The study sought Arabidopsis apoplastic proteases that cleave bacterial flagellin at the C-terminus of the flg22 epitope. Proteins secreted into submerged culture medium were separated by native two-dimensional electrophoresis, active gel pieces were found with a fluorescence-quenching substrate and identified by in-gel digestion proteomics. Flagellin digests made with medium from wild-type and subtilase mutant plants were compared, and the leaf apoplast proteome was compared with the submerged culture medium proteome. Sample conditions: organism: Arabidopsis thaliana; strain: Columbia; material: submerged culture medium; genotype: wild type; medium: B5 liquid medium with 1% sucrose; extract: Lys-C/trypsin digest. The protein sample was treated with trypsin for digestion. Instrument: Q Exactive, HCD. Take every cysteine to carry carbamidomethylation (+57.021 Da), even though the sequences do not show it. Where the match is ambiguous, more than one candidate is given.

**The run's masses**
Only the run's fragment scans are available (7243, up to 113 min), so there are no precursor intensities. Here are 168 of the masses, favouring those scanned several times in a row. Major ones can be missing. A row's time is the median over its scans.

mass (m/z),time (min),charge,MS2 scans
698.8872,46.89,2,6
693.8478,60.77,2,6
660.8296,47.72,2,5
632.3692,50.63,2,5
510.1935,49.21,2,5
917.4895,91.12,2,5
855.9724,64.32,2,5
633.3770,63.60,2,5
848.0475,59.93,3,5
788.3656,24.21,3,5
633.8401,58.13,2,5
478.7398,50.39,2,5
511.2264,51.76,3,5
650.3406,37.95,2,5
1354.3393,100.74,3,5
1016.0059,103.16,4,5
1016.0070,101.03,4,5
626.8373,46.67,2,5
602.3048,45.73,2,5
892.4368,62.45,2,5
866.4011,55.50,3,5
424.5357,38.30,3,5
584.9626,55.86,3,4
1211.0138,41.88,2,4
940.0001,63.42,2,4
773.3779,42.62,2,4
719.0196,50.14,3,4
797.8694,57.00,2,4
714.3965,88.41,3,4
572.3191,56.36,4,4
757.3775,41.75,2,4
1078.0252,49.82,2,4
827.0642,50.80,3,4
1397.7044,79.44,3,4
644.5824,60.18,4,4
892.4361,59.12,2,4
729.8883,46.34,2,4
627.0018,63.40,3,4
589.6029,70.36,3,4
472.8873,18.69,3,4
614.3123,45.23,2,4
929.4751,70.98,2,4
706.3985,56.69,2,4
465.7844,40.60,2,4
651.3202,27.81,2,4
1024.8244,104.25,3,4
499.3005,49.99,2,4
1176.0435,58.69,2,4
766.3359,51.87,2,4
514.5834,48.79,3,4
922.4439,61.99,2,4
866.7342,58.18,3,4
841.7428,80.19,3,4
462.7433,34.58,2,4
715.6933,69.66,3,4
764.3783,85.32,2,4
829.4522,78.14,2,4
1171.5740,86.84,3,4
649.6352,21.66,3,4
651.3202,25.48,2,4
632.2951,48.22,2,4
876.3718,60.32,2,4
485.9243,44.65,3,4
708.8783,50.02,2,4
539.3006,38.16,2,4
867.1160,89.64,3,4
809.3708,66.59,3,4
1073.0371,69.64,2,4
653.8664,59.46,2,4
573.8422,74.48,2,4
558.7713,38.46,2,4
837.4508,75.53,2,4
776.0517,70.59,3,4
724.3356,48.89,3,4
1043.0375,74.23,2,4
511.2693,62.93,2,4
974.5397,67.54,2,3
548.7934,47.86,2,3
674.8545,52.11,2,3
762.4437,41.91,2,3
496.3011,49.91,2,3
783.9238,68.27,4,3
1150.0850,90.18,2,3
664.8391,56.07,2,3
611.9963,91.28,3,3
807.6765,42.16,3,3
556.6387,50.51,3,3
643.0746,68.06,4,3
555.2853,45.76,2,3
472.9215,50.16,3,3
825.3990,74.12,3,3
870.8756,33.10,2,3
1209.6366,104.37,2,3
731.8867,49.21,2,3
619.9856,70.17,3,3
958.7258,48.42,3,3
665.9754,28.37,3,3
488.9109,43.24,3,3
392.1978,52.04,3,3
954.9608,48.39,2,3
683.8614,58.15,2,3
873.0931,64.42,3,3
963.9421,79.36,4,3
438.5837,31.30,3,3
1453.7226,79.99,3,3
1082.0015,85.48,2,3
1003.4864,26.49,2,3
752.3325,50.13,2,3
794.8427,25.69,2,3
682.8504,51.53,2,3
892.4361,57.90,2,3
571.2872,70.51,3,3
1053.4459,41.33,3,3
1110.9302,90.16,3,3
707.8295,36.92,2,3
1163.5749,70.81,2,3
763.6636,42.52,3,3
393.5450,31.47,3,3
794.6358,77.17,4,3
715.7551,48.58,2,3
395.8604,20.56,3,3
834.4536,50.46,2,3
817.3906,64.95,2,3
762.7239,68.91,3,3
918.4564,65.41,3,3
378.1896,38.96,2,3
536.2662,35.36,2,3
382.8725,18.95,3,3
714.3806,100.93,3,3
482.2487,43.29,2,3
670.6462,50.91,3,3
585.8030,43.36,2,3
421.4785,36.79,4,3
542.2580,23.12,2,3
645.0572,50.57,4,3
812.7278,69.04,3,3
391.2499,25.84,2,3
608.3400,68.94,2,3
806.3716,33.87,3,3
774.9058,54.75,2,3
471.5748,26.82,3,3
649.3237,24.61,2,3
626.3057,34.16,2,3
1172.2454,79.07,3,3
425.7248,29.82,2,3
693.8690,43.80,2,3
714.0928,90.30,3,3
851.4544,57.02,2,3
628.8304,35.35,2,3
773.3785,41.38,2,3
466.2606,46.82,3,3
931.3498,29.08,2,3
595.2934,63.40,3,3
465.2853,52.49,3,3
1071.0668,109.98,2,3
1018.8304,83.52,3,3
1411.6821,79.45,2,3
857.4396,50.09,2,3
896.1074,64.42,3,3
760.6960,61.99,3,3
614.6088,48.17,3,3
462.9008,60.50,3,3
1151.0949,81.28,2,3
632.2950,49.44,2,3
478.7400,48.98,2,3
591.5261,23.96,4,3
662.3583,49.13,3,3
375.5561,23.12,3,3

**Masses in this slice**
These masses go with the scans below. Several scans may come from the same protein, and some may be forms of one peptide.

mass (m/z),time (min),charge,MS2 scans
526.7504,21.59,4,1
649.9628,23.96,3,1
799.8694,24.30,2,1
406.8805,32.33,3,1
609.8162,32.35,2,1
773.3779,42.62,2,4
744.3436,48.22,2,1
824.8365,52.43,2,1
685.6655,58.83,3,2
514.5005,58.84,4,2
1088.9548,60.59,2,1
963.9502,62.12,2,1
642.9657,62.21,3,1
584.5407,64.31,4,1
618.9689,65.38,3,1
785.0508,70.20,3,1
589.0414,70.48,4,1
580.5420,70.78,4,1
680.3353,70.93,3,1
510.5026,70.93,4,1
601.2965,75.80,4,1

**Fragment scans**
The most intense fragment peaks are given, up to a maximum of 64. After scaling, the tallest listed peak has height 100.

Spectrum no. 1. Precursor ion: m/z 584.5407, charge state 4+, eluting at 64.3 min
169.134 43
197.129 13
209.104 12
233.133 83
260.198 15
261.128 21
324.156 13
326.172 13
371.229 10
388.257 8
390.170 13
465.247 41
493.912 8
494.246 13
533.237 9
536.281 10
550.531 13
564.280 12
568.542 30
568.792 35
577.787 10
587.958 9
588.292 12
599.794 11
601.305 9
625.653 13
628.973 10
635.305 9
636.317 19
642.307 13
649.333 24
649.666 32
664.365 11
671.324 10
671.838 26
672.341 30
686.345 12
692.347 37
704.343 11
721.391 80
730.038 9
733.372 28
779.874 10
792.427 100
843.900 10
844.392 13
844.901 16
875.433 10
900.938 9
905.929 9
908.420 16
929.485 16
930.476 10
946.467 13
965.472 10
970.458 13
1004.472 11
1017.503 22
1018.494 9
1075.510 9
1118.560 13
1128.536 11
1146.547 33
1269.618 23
Peak annotations: 260.198: y2 +LK, 388.257: y3 +Q, 664.365: y5 +FE, 721.391: y6 +G, 792.427: y7 +A, 929.485: y8 +H, 465.247: y8²⁺, 536.281: y10²⁺ +AA, 587.958: y15³⁺, 625.653: y16³⁺ +I, 649.333: y17³⁺ +A, 692.347: y18³⁺ +E, 730.038: y19³⁺ +L, 261.128: b2 +M[Oxidation]L, 390.170: b3 +E, 371.229: y3-NH3, 197.129: b2-CH4SO, 326.172: b3-CH4SO, 233.133: a2, 568.542: precursor-CH4SO⁴⁺, 209.104: internal AH, 568.792: precursor-CH4SO⁴⁺ 13C, 588.292: y15³⁺ 13C, 649.666: y17³⁺ 13C
Match: M[Oxidation]LEAIEREFEAAHAGFEQLK (99%)

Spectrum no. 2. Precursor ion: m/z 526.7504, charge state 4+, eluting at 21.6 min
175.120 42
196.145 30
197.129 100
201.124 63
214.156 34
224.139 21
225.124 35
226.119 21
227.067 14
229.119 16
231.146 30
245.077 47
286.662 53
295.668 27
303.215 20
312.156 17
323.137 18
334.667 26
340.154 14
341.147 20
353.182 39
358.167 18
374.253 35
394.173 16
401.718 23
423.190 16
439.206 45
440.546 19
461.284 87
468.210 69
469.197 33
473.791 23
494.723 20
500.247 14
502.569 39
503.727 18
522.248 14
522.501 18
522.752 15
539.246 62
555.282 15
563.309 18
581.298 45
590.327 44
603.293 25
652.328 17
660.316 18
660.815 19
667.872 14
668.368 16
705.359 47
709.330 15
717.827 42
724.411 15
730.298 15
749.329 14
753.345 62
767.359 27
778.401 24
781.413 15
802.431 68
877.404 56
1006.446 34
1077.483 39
Peak annotations: 175.120: y1 +R, 303.215: y2 +K, 374.253: y3 +A, 461.284: y4 +S, 231.146: y4²⁺, 590.327: y5 +E, 295.668: y5²⁺, 705.359: y6 +D, 353.182: y6²⁺, 877.404: y8 +GD, 439.206: y8²⁺, 1006.446: y9 +E, 503.727: y9²⁺, 1077.483: y10 +A, 539.246: y10²⁺, 603.293: y11²⁺ +K, 660.316: y12²⁺ +N, 440.546: y12³⁺, 717.827: y13²⁺ +D, 753.345: y14²⁺ +A, 502.569: y14³⁺, 286.662: y5-H2O²⁺, 494.723: y9-H2O²⁺, 224.139: b2-H2O, 225.124: b2-NH3, 468.210: b4-H2O, 469.197: b4-NH3, 581.298: b5-H2O, 652.328: b6-H2O, 767.359: b7-H2O, 749.329: b14-NH3²⁺, 214.156: a2, 522.248: precursor-H2O⁴⁺, 201.124: internal DI-CO, 227.067: internal ED-H2O, 229.119: internal DI, 245.077: internal ED, 522.501: precursor-H2O⁴⁺ 13C, 522.752: precursor-H2O⁴⁺ 13C2, 660.815: y12²⁺ 13C
Match: QLEDIADNKAEGDDESAKR (99%)

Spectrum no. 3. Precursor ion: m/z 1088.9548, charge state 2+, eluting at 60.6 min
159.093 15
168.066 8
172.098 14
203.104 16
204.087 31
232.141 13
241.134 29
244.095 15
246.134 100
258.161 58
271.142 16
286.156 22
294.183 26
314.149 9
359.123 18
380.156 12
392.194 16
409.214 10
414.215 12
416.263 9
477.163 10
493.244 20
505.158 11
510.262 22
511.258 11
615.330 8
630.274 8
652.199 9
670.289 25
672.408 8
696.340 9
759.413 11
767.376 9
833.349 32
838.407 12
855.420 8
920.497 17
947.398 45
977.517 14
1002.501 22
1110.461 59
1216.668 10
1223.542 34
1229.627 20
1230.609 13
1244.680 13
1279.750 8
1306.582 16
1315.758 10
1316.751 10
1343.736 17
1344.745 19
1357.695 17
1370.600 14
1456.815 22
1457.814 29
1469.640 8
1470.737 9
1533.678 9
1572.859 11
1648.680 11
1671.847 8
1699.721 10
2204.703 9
Peak annotations: 294.183: y2 +FK, 409.214: y3 +D, 510.262: y4 +T, 670.289: y5 +C, 833.349: y6 +Y, 947.398: y7 +N, 1110.461: y8 +Y, 1223.542: y9 +I, 1370.600: y10 +M[Oxidation], 1648.680: y12 +DY, 286.156: b2 +WV, 414.215: b3 +Q, 1306.582: y10-CH4SO, 1469.640: y11-CH4SO, 258.161: a2, 359.123: internal QDD, 159.093: imm(W)
Match: WVQDDYM[Oxidation]IYNYCTDFK (99%)

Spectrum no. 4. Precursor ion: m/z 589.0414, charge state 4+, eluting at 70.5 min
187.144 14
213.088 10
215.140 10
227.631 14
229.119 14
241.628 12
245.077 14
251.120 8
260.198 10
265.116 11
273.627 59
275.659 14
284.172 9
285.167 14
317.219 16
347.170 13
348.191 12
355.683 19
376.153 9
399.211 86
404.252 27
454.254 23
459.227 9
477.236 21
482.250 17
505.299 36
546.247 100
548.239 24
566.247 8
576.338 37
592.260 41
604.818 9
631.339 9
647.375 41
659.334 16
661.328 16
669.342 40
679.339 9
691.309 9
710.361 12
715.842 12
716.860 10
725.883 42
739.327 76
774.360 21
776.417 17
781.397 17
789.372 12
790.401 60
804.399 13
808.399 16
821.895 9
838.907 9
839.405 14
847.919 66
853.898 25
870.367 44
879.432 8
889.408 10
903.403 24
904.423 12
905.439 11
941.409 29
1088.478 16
Peak annotations: 260.198: y2 +LK, 317.219: y3 +G, 404.252: y4 +S, 505.299: y5 +T, 576.338: y6 +A, 647.375: y7 +A, 776.417: y8 +E, 604.818: y11²⁺ +REF, 669.342: y12²⁺ +E, 725.883: y13²⁺ +I, 790.401: y14²⁺ +E, 847.919: y15²⁺ +D, 285.167: b2 +RQ, 399.211: b3 +N, 546.247: b4 +M[Oxidation], 273.627: b4²⁺, 659.334: b5 +L, 774.360: b6 +D, 903.403: b7 +E, 715.842: b11²⁺, 789.372: b12²⁺ +F, 853.898: b13²⁺ +E, 889.408: b14²⁺ +A, 781.397: y14-H2O²⁺, 838.907: y15-H2O²⁺, 839.405: y15-NH3²⁺, 482.250: b4-CH4SO, 265.116: b4-NH3²⁺, 710.361: b6-CH4SO, 631.339: a5, 229.119: internal LD, 245.077: internal DE, 376.153: internal M[Oxidation]LD
Match: RQNM[Oxidation]LDEIEREFEAATSGLK (99%)
Likely also present: ATETYIFAMFDENSK, 3+, precursor 589.60. Ions: 348.191: y3, 477.236: y4, 566.247: b5, 592.260: y5, 739.327: y6, 870.367: y7, 941.409: y8, 1088.478: y9

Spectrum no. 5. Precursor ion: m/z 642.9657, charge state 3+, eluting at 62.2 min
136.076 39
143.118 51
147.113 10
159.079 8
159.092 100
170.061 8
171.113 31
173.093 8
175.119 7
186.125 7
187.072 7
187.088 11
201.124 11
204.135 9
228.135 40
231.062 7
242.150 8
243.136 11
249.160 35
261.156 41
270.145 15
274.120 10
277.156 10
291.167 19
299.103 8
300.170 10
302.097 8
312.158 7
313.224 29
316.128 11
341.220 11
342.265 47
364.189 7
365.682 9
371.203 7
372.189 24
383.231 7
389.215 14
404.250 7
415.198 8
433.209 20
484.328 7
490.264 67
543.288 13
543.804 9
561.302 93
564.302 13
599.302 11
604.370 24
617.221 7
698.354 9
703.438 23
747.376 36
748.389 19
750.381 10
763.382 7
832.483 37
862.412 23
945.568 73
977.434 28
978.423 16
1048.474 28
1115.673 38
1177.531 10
Peak annotations: 147.113: y1 +K, 204.135: y2 +G, 261.156: y3 +G, 389.215: y4 +Q, 490.264: y5 +T, 561.302: y6 +A, 747.376: y7 +W, 862.412: y8 +D, 977.434: y9 +D, 1048.474: y10 +A, 1177.531: y11 +E, 277.156: b2 +IY, 364.189: b3 +S, 564.302: b5 +SL, 750.381: b6 +W, 186.125: y2-H2O, 371.203: y4-H2O, 372.189: y4-NH3, 543.288: y6-H2O, 365.682: y7-NH3²⁺, 433.209: b4-H2O, 249.160: a2, 159.079: internal AD-CO, 173.093: internal AT, 187.072: internal AD, 201.124: internal SL, 231.062: internal DD, 300.170: internal LW, 302.097: internal ADD, 316.128: internal WE, 136.076: imm(Y), 159.092: imm(W)
Match: IYSSLWEADDWATQGGK (99%)

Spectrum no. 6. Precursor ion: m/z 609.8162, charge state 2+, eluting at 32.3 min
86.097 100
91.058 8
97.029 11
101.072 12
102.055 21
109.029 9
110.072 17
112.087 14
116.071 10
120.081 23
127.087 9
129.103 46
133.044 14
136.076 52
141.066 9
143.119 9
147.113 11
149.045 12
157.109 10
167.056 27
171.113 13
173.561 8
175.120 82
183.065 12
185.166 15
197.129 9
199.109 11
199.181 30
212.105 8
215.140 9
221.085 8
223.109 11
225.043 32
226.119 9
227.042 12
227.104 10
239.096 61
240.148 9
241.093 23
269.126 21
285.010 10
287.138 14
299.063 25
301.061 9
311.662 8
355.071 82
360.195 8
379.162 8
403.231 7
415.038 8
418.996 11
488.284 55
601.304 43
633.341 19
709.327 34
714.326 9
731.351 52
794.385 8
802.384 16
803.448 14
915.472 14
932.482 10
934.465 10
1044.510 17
Peak annotations: 175.120: y1 +R, 488.284: y4 +AIE, 934.465: y8, 731.351: b6, 802.384: b7 +A, 915.472: b8 +I, 1044.510: b9 +E, 157.109: y1-H2O, 287.138: y2-NH3, 714.326: b6-NH3, 601.304: precursor-NH3²⁺, 86.097: imm(L/I), 101.072: imm(Q), 102.055: imm(E), 112.087: imm(R-NH3)
Match: RQSMLDAIER (95%)

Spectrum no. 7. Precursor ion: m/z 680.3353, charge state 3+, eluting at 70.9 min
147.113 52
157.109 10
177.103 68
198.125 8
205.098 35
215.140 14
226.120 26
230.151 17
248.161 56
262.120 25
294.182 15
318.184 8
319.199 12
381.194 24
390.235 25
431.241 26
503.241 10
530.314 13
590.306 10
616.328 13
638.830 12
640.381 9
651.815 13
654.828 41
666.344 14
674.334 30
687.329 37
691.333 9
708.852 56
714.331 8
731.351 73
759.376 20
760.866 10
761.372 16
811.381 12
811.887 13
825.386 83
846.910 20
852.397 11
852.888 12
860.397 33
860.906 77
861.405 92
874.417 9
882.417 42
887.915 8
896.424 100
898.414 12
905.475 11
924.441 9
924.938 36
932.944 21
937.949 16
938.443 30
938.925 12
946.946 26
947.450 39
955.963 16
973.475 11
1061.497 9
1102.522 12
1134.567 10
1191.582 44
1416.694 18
Peak annotations: 147.113: y1 +K, 248.161: y2 +T, 319.199: y3 +A, 390.235: y4 +A, 666.344: y6 +FE, 590.306: y10²⁺, 654.828: y11²⁺ +E, 503.241: b4, 616.328: b5 +L, 731.351: b6 +D, 860.397: b7 +E, 973.475: b8 +I, 1102.522: b9 +E, 687.329: b11²⁺ +RD, 760.866: b12²⁺ +F, 825.386: b13²⁺ +E, 860.906: b14²⁺ +A, 896.424: b15²⁺ +A, 946.946: b16²⁺ +T, 230.151: y2-H2O, 932.944: y16-H2O²⁺, 714.331: b6-NH3, 852.397: b14-NH3²⁺, 887.915: b15-NH3²⁺, 937.949: b16-H2O²⁺, 938.443: b16-NH3²⁺, 674.334: precursor-H2O³⁺, 761.372: b12²⁺ 13C, 861.405: b14²⁺ 13C, 947.450: b16²⁺ 13C
Match: RQSMLDEIERDFEAATK (99%)

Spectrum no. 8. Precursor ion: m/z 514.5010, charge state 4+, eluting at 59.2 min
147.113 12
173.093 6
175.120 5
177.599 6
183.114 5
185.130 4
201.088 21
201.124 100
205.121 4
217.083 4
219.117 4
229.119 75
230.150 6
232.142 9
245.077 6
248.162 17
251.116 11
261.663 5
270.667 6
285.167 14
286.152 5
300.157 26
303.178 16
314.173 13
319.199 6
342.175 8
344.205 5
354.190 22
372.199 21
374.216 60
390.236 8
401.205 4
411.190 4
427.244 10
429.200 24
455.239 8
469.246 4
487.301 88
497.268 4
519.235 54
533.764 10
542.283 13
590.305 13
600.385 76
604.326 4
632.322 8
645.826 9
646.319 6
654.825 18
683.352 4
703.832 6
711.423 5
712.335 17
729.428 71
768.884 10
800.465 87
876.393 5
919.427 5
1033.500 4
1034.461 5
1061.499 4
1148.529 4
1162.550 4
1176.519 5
Compared with scan 7, this peptide measures about 15.99 Da heavier. The peaks in common include that scan's y1, y2, y3, y4, y10²⁺ and y11²⁺. Shifted by that mass: that scan's b4 to 519.235, b5 to 632.322, b7 to 876.393.
Peak annotations: 147.113: y1 +K, 248.162: y2 +T, 319.199: y3 +A, 390.236: y4 +A, 469.246: y8²⁺, 533.764: y9²⁺ +E, 590.305: y10²⁺ +I, 654.825: y11²⁺ +E, 712.335: y12²⁺ +D, 768.884: y13²⁺ +L, 285.167: b2 +RQ, 372.199: b3 +S, 519.235: b4 +M[Oxidation], 632.322: b5 +L, 876.393: b7 +DE, 230.150: y2-H2O, 645.826: y11-H2O²⁺, 646.319: y11-NH3²⁺, 703.832: y12-NH3²⁺, 354.190: b3-H2O, 177.599: b3-H2O²⁺, 455.239: b4-CH4SO, 251.116: b4-H2O²⁺, 683.352: b6-CH4SO, 344.205: a3, 604.326: a5
Match: RQSM[Oxidation]LDEIERDFEAATK (99%)
Likely also present: DLAELIAAGR, 2+, precursor 514.79. Ions: 175.120: y1, 229.119: b2, 232.142: y2, 300.157: b3, 303.178: y3, 374.216: y4, 429.200: b4, 487.301: y5, 542.283: b5, 600.385: y6, 729.428: y7, 800.465: y8

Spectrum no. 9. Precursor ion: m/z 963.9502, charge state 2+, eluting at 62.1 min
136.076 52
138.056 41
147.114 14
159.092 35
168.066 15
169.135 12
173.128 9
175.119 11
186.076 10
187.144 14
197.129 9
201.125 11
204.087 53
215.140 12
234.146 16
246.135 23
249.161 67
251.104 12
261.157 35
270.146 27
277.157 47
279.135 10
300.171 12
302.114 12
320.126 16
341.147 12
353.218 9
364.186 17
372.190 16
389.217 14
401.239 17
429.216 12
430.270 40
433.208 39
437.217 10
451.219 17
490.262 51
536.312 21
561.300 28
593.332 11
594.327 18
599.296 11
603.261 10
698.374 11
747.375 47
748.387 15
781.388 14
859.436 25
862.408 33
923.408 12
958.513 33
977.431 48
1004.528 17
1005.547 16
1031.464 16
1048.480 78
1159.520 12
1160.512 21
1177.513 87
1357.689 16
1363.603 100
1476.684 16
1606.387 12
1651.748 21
Same neutral mass as scan 5, at another charge and at about the same time. Recurring here: scan 5's y4, y5, y6, y7, y8, y9, y10 and y11.
Peak annotations: 147.114: y1 +K, 261.157: y3 +GG, 389.217: y4 +Q, 490.262: y5 +T, 561.300: y6 +A, 747.375: y7 +W, 862.408: y8 +D, 977.431: y9 +D, 1048.480: y10 +A, 1177.513: y11 +E, 1363.603: y12 +W, 1476.684: y13 +L, 277.157: b2 +IY, 364.186: b3 +S, 451.219: b4 +S, 372.190: y4-NH3, 1159.520: y11-H2O, 433.208: b4-H2O, 249.161: a2, 173.128: internal SL-CO, 201.125: internal SL, 251.104: internal YS, 300.171: internal LW, 302.114: internal DW, 429.216: internal LWE, 136.076: imm(Y), 159.092: imm(W)
Match: IYSSLWEADDWATQGGK (99%)

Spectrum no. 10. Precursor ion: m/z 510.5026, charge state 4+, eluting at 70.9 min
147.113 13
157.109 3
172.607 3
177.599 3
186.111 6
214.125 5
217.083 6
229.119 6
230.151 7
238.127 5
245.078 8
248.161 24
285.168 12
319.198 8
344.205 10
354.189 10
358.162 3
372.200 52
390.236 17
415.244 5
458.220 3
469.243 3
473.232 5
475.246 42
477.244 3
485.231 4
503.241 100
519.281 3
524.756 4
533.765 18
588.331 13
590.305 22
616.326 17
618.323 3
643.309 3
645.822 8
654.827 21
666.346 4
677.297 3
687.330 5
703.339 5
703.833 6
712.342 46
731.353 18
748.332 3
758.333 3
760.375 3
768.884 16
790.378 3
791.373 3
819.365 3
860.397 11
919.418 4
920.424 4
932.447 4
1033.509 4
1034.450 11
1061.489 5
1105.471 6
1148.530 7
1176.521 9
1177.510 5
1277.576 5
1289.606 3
Same neutral mass as scan 7, in a different charge state and at about the same time. Shared peaks include scan 7's b11²⁺, y1, y2, y3, y4, y6, y10²⁺ and y11²⁺.
Peak annotations: 147.113: y1 +K, 248.161: y2 +T, 319.198: y3 +A, 390.236: y4 +A, 519.281: y5 +E, 666.346: y6 +F, 469.243: y8²⁺ +RD, 533.765: y9²⁺ +E, 590.305: y10²⁺ +I, 654.827: y11²⁺ +E, 712.342: y12²⁺ +D, 768.884: y13²⁺ +L, 285.168: b2 +RQ, 372.200: b3 +S, 503.241: b4 +M, 616.326: b5 +L, 731.353: b6 +D, 860.397: b7 +E, 687.330: b11²⁺, 230.151: y2-H2O, 524.756: y9-H2O²⁺, 645.822: y11-H2O²⁺, 703.339: y12-H2O²⁺, 703.833: y12-NH3²⁺, 760.375: y13-NH3²⁺, 354.189: b3-H2O, 177.599: b3-H2O²⁺, 485.231: b4-H2O, 344.205: a3, 475.246: a4, 588.331: a5, 217.083: internal DE-CO, 229.119: internal LD, 245.078: internal DE, 358.162: internal LDE
Match: RQSMLDEIERDFEAATK (99%)

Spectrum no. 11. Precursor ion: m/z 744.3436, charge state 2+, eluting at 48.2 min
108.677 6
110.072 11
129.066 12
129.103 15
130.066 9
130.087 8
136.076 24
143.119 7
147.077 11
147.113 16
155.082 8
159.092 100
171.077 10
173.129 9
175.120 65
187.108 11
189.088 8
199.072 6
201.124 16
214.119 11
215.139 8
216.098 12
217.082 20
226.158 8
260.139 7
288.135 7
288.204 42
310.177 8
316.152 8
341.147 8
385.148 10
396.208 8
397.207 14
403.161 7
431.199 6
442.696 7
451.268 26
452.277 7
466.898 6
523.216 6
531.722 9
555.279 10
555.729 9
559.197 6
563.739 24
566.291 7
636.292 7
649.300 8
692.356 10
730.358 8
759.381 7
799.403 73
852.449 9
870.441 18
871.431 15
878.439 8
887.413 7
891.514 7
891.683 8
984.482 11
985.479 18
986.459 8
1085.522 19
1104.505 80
Peak annotations: 147.113: y1 +K, 310.177: y2 +Y, 397.207: y3 +S, 555.279: y5 +SA, 799.403: y7 +PF, 870.441: y8 +A, 984.482: y9 +N, 1085.522: y10 +T, 217.082: b2 +TD, 403.161: b3 +W, 129.103: y1-H2O, 130.087: y1-NH3, 199.072: b2-H2O, 385.148: b3-H2O, 189.088: a2, 136.076: imm(Y), 159.092: imm(W)
Match: TDWTNAPFSASYK (99%)

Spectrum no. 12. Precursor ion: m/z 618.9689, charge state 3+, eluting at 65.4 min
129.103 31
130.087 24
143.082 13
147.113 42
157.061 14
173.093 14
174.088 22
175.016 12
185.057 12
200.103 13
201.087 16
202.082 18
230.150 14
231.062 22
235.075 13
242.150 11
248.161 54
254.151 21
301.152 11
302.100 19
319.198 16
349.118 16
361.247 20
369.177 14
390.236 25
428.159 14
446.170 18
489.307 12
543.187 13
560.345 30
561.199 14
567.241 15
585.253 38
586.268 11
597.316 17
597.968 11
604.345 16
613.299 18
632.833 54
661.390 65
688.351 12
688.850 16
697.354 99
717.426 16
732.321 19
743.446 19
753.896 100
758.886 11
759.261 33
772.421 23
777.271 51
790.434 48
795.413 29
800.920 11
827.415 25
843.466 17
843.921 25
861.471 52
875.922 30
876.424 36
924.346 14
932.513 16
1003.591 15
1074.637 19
Peak annotations: 147.113: y1 +K, 248.161: y2 +T, 319.198: y3 +A, 390.236: y4 +A, 597.316: y10²⁺, 632.833: y11²⁺ +A, 697.354: y12²⁺ +E, 753.896: y13²⁺ +L, 827.415: y14²⁺ +M[Oxidation], 202.082: b2 +NS, 349.118: b3 +M[Oxidation], 129.103: y1-H2O, 130.087: y1-NH3, 230.150: y2-H2O, 688.351: y12-H2O²⁺, 795.413: y14-CH4SO²⁺, 185.057: b2-NH3, 174.088: a2, 613.299: precursor-NH3³⁺, 688.850: y12-H2O²⁺ 13C
Match: NSM[Oxidation]LEAIEREFEAATK (99%)

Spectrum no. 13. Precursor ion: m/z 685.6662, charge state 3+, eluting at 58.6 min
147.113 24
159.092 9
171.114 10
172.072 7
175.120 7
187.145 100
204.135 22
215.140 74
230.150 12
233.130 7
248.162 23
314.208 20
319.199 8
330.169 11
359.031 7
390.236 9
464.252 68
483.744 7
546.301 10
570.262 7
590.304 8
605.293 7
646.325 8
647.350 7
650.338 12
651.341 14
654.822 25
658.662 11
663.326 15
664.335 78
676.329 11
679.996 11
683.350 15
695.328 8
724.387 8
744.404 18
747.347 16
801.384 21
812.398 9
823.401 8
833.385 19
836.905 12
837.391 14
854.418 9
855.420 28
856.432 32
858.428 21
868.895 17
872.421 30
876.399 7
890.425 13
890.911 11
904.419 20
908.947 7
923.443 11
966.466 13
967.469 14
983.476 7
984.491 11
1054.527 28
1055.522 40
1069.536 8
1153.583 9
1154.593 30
Same neutral mass as scan 8, at another charge. Shared peaks include that scan's b7, y1, y2, y3, y4, y10²⁺ and y11²⁺.
Peak annotations: 147.113: y1 +K, 248.162: y2 +T, 319.199: y3 +A, 390.236: y4 +A, 590.304: y10²⁺, 654.822: y11²⁺ +E, 747.347: b6, 876.399: b7 +E, 695.328: b11²⁺, 833.385: b13²⁺ +FE, 868.895: b14²⁺ +A, 904.419: b15²⁺ +A, 230.150: y2-H2O, 683.350: b6-CH4SO, 812.398: b7-CH4SO, 1054.527: b9-CH4SO, 664.335: precursor-CH4SO³⁺, 679.996: precursor-NH3³⁺
Match: RQSM[Oxidation]LDEIERDFEAATK (90%)

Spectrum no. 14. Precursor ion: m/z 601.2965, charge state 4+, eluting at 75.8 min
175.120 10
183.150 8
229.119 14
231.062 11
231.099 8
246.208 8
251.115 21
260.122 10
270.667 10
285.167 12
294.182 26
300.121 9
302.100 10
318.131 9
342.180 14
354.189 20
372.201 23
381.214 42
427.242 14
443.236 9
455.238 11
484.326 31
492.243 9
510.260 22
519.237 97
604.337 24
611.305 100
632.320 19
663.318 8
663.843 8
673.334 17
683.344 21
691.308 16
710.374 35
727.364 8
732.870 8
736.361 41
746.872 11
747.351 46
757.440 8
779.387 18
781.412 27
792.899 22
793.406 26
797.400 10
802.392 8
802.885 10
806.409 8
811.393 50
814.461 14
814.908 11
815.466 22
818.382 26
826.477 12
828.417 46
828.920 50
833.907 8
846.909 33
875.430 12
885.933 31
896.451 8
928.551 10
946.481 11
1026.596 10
Peak annotations: 294.182: y2 +FK, 381.214: y3 +S, 510.260: y4 +E, 611.305: y5 +T, 710.374: y6 +V, 781.412: y7 +A, 736.361: y12²⁺, 792.899: y13²⁺ +I, 828.417: y14²⁺ +A, 885.933: y15²⁺ +D, 285.167: b2 +RQ, 372.201: b3 +S, 519.237: b4 +M[Oxidation], 260.122: b4²⁺, 632.320: b5 +L, 747.351: b6 +D, 818.382: b7 +A, 673.334: b11²⁺, 746.872: b12²⁺ +F, 811.393: b13²⁺ +E, 846.909: b14²⁺ +A, 896.451: b15²⁺ +V, 492.243: y4-H2O, 663.318: y11-NH3²⁺, 727.364: y12-H2O²⁺, 354.189: b3-H2O, 455.238: b4-CH4SO, 251.115: b4-H2O²⁺, 802.392: b13-H2O²⁺, 802.885: b13-NH3²⁺, 229.119: internal LD, 231.099: internal TE, 300.121: internal TES-H2O, 318.131: internal TES, 793.406: y13²⁺ 13C, 828.920: y14²⁺ 13C
Match: RQSM[Oxidation]LDAIEREFEAVTESFK (99%)

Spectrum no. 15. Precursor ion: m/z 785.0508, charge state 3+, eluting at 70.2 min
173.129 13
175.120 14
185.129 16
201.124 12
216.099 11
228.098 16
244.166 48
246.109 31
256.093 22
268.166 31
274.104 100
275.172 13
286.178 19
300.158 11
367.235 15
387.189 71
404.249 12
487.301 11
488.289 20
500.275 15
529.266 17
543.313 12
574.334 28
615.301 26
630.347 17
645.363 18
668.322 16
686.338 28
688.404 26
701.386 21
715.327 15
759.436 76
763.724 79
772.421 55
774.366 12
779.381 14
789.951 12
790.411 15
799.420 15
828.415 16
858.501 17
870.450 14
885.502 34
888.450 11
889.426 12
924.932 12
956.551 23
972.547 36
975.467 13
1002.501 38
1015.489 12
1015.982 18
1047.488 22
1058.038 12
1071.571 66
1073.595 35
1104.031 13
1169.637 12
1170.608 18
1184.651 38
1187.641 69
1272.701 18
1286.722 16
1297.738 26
Same neutral mass as scan 4, at another charge and at about the same time. Recurring here: that scan's b6, b14²⁺, y4 and y14²⁺.
Peak annotations: 404.249: y4, 790.411: y14²⁺, 774.366: b6, 889.426: b14²⁺, 924.932: b15²⁺ +A, 975.467: b16²⁺ +T, 1047.488: b18²⁺ +SG, 1104.031: b19²⁺ +L, 487.301: y5-H2O, 630.347: y7-NH3, 763.724: precursor-CH4SO³⁺, 779.381: precursor-NH3³⁺
Match: RQNM[Oxidation]LDEIEREFEAATSGLK (90%)

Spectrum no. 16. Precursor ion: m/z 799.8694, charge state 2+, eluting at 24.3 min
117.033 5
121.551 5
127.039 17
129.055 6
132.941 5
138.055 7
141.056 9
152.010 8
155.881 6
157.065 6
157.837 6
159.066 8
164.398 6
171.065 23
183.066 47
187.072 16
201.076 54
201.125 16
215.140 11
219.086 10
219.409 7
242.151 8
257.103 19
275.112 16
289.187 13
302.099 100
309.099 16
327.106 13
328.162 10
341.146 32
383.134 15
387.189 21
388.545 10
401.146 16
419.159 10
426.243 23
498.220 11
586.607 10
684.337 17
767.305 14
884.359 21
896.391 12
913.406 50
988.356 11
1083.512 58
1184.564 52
Peak annotations: 289.187: y3 +AAK, 426.243: y4 +H, 684.337: y6 +EE, 913.406: y8 +ND, 1083.512: y10 +GI, 1184.564: y11 +T, 187.072: b2 +AD, 302.099: b3 +D, 201.125: y2-NH3, 896.391: y8-NH3, 498.220: b5-H2O, 215.140: internal LT, 387.189: internal DLTG
Match: ADDLTGINDEEHAAK (99%)

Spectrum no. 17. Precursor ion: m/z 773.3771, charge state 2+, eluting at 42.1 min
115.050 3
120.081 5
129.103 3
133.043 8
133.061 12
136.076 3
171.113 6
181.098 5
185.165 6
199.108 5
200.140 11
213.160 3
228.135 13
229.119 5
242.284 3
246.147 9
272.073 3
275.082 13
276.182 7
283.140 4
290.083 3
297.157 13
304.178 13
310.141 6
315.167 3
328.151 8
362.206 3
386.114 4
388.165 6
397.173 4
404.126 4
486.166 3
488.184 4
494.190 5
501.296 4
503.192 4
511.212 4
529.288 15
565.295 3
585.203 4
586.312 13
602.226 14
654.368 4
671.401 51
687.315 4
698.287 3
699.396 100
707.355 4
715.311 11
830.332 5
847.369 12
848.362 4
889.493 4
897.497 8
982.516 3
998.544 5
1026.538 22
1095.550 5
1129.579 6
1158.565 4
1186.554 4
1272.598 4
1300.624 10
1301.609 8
Peak annotations: 133.061: y1 +N, 246.147: y2 +L, 847.369: y7, 304.178: b2 +RF, 529.288: b4 +PQ, 586.312: b5 +G, 699.396: b6 +L, 897.497: b8 +PT, 1026.538: b9 +E, 1300.624: b11 +CN, 707.355: b12²⁺ +L, 115.050: y1-H2O, 228.135: y2-H2O, 229.119: y2-NH3, 503.192: y4-NH3, 830.332: y7-NH3, 276.182: a2, 501.296: a4, 671.401: a6, 998.544: a9, 171.113: internal GL, 181.098: internal PT-H2O, 199.108: internal PT, 272.073: internal EC-H2O, 275.082: internal CN, 283.140: internal PQG, 290.083: internal EC, 310.141: internal PTE-H2O, 328.151: internal PTE, 386.114: internal ECN-H2O, 388.165: internal CNL, 404.126: internal ECN, 488.184: internal PTEC, 602.226: internal PTECN, 715.311: internal PTECNL, 120.081: imm(F), 133.043: imm(C(cam))
Match: RFPQGLPTECNLN (99%)

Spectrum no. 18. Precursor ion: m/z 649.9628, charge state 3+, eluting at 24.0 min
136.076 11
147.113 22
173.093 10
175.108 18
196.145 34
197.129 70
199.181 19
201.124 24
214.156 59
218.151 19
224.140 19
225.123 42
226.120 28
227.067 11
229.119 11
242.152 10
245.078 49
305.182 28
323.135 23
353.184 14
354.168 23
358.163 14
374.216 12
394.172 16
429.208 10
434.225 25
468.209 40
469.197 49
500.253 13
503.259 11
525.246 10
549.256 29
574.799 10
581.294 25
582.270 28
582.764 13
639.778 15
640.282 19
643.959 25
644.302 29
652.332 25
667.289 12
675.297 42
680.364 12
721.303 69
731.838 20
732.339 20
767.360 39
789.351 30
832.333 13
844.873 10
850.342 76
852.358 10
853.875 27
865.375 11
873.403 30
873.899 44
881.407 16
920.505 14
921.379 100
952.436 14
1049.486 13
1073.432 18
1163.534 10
Compared with scan 2, the neutral mass is about 156.11 Da lighter. Moved by the same mass: scan 2's y2 to 147.113 (y1 here), y3 to 218.151 (y2 here), y4 to 305.182 (y3 here), y5 to 434.225 (y4 here), y6 to 549.256 (y5 here).
Peak annotations: 147.113: y1 +K, 218.151: y2 +A, 305.182: y3 +S, 434.225: y4 +E, 549.256: y5 +D, 721.303: y7 +GD, 850.342: y8 +E, 921.379: y9 +A, 1049.486: y10 +K, 525.246: y10²⁺, 1163.534: y11 +N, 582.270: y11²⁺, 639.778: y12²⁺ +D, 675.297: y13²⁺ +A, 731.838: y14²⁺ +I, 789.351: y15²⁺ +D, 853.875: y16²⁺ +E, 242.152: b2 +QL, 201.124: y2-NH3, 832.333: y8-H2O, 844.873: y16-H2O²⁺, 224.140: b2-H2O, 225.123: b2-NH3, 353.184: b3-H2O, 354.168: b3-NH3, 468.209: b4-H2O, 469.197: b4-NH3, 581.294: b5-H2O, 652.332: b6-H2O, 767.360: b7-H2O, 881.407: b8-H2O, 214.156: a2, 643.959: precursor-H2O³⁺, 227.067: internal ED-H2O, 229.119: internal DI, 245.078: internal ED, 358.163: internal LED, 429.208: internal ADNK, 640.282: y12²⁺ 13C, 732.339: y14²⁺ 13C
Match: QLEDIADNKAEGDDESAK (99%)

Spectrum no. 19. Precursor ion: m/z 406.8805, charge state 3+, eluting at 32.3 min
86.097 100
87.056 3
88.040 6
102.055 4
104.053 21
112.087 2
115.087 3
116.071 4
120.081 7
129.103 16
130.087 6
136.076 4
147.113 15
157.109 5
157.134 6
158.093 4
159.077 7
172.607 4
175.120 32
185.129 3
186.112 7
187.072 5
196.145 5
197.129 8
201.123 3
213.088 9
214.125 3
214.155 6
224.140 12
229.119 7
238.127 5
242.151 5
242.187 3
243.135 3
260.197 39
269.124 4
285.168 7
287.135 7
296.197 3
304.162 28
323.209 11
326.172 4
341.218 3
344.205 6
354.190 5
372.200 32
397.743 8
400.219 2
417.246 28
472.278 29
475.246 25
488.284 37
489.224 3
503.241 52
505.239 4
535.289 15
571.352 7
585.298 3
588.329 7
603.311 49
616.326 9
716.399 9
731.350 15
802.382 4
The same neutral mass as scan 6, in a different charge state and at about the same time. Recurring here: scan 6's b6, y1 and y4.
Peak annotations: 175.120: y1 +R, 304.162: y2 +E, 417.246: y3 +I, 488.284: y4 +A, 603.311: y5 +D, 716.399: y6 +L, 285.168: b2 +RQ, 372.200: b3 +S, 503.241: b4 +M, 616.326: b5 +L, 731.350: b6 +D, 157.109: y1-H2O, 158.093: y1-NH3, 287.135: y2-NH3, 400.219: y3-NH3, 585.298: y5-H2O, 354.190: b3-H2O, 344.205: a3, 475.246: a4, 588.329: a5, 157.134: internal AI-CO, 159.077: internal DA-CO, 185.129: internal AI, 187.072: internal DA, 201.123: internal LD-CO, 229.119: internal LD, 243.135: internal IE, 86.097: imm(L/I), 88.040: imm(D), 102.055: imm(E), 104.053: imm(M), 112.087: imm(R-NH3)
Match: RQSMLDAIER (99%)

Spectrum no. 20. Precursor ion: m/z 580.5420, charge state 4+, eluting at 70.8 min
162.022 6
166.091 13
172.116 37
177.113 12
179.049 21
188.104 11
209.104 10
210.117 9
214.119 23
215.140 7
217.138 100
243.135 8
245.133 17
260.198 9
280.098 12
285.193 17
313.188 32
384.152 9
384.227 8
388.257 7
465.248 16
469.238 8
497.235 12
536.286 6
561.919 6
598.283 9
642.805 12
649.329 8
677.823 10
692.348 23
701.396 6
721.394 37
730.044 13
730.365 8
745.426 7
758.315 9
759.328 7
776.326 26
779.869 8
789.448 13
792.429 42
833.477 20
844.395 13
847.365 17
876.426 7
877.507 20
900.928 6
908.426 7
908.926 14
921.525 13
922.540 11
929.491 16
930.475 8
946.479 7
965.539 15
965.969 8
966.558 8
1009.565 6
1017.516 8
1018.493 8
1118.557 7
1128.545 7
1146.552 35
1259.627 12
Compared with scan 1, this peptide measures about 15.99 Da lighter. The peaks in common include that scan's y6, y7, y8, y8²⁺, y10²⁺, y17³⁺, y18³⁺ and y19³⁺. Moved by the same mass: that scan's b2 to 245.133.
Peak annotations: 260.198: y2 +LK, 388.257: y3 +Q, 721.394: y6 +GFE, 792.429: y7 +A, 929.491: y8 +H, 465.248: y8²⁺, 536.286: y10²⁺ +AA, 649.329: y17³⁺, 692.348: y18³⁺ +E, 730.044: y19³⁺ +L, 245.133: b2 +ML, 217.138: a2
Match: MLEAIEREFEAAHAGFEQLK (90%)

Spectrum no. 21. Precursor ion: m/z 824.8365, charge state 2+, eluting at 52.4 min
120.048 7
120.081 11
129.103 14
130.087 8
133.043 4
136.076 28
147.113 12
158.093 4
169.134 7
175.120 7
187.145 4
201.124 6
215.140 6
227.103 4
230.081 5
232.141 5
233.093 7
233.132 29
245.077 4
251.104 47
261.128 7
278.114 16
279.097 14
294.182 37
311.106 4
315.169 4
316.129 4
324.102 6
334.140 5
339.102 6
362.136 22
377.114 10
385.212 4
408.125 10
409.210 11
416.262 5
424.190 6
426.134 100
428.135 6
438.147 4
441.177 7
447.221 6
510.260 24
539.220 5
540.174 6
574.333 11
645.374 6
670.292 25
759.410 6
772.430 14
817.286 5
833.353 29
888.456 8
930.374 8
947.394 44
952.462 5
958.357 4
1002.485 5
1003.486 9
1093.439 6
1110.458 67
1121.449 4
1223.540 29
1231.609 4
Against scan 3, the neutral mass is about 528.24 Da lighter. Recurring here: scan 3's y2, y3, y4, y5, y6, y7, y8 and y9.
Peak annotations: 147.113: y1 +K, 294.182: y2 +F, 409.210: y3 +D, 510.260: y4 +T, 670.292: y5 +C, 833.353: y6 +Y, 947.394: y7 +N, 1110.458: y8 +Y, 1223.540: y9 +I, 279.097: b2 +DY, 426.134: b3 +M[Oxidation], 539.220: b4 +I, 129.103: y1-H2O, 130.087: y1-NH3, 930.374: y7-NH3, 1093.439: y8-NH3, 362.136: b3-CH4SO, 408.125: b3-H2O, 251.104: a2, 233.132: internal M[Oxidation]I-CO, 261.128: internal M[Oxidation]I, 278.114: internal YN, 311.106: internal YM[Oxidation], 324.102: internal YC, 377.114: internal CTD, 424.190: internal YM[Oxidation]I, 438.147: internal NYC, 441.177: internal YNY, 540.174: internal YCTD, 120.081: imm(F), 133.043: imm(C(cam)), 136.076: imm(Y)
Match: DYM[Oxidation]IYNYCTDFK (99%)

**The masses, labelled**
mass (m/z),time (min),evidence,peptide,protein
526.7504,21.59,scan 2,QLEDIADNKAEGDDESAKR,NAI2
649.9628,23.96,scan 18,QLEDIADNKAEGDDESAK,NAI2
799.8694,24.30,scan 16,ADDLTGINDEEHAAK,NAI2
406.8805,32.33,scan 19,RQSMLDAIER,NAI2
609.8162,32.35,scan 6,RQSMLDAIER,NAI2
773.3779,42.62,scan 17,RFPQGLPTECNLN,XTH13 (or a close relative)
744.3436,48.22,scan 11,TDWTNAPFSASYK,XTH13
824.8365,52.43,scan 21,DYM[Oxidation]IYNYCTDFK,XTH13 (or a close relative)
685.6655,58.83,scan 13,RQSM[Oxidation]LDEIERDFEAATK,NAI2
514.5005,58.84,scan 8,RQSM[Oxidation]LDEIERDFEAATK,NAI2
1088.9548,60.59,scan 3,WVQDDYM[Oxidation]IYNYCTDFK,XTH13
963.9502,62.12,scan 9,IYSSLWEADDWATQGGK,XTH13 (or a close relative)
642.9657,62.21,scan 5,IYSSLWEADDWATQGGK,XTH13 (or a close relative)
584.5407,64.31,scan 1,M[Oxidation]LEAIEREFEAAHAGFEQLK,NAI2
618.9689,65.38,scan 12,NSM[Oxidation]LEAIEREFEAATK,NAI2
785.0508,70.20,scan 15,RQNM[Oxidation]LDEIEREFEAATSGLK,NAI2
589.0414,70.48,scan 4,RQNM[Oxidation]LDEIEREFEAATSGLK,NAI2
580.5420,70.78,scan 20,MLEAIEREFEAAHAGFEQLK,NAI2
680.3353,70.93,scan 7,RQSMLDEIERDFEAATK,NAI2
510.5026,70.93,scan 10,RQSMLDEIERDFEAATK,NAI2
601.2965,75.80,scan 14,RQSM[Oxidation]LDAIEREFEAVTESFK,NAI2

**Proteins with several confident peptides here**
- Scans 1, 2, 4, 6, 7, 8, 10, 12, 13, 14, 15, 16, 18, 19 and 20: 9 peptides of TSA1-like protein (NAI2, Q9LSB4, Arabidopsis thaliana). These scans cover residues 151-170, 186-202, 209-223, 261-280, 302-340 and 379-394 of its 772 residues.
- Scans 3, 5, 9, 11, 17 and 21: 5 peptides of Putative xyloglucan endotransglucosylase/hydrolase protein 13 (XTH13, Q9FKL8, Arabidopsis thaliana). These scans cover residues 184-200, 203-215 and 256-284 of its 284 residues. 3 of the peptides could also come from a close relative.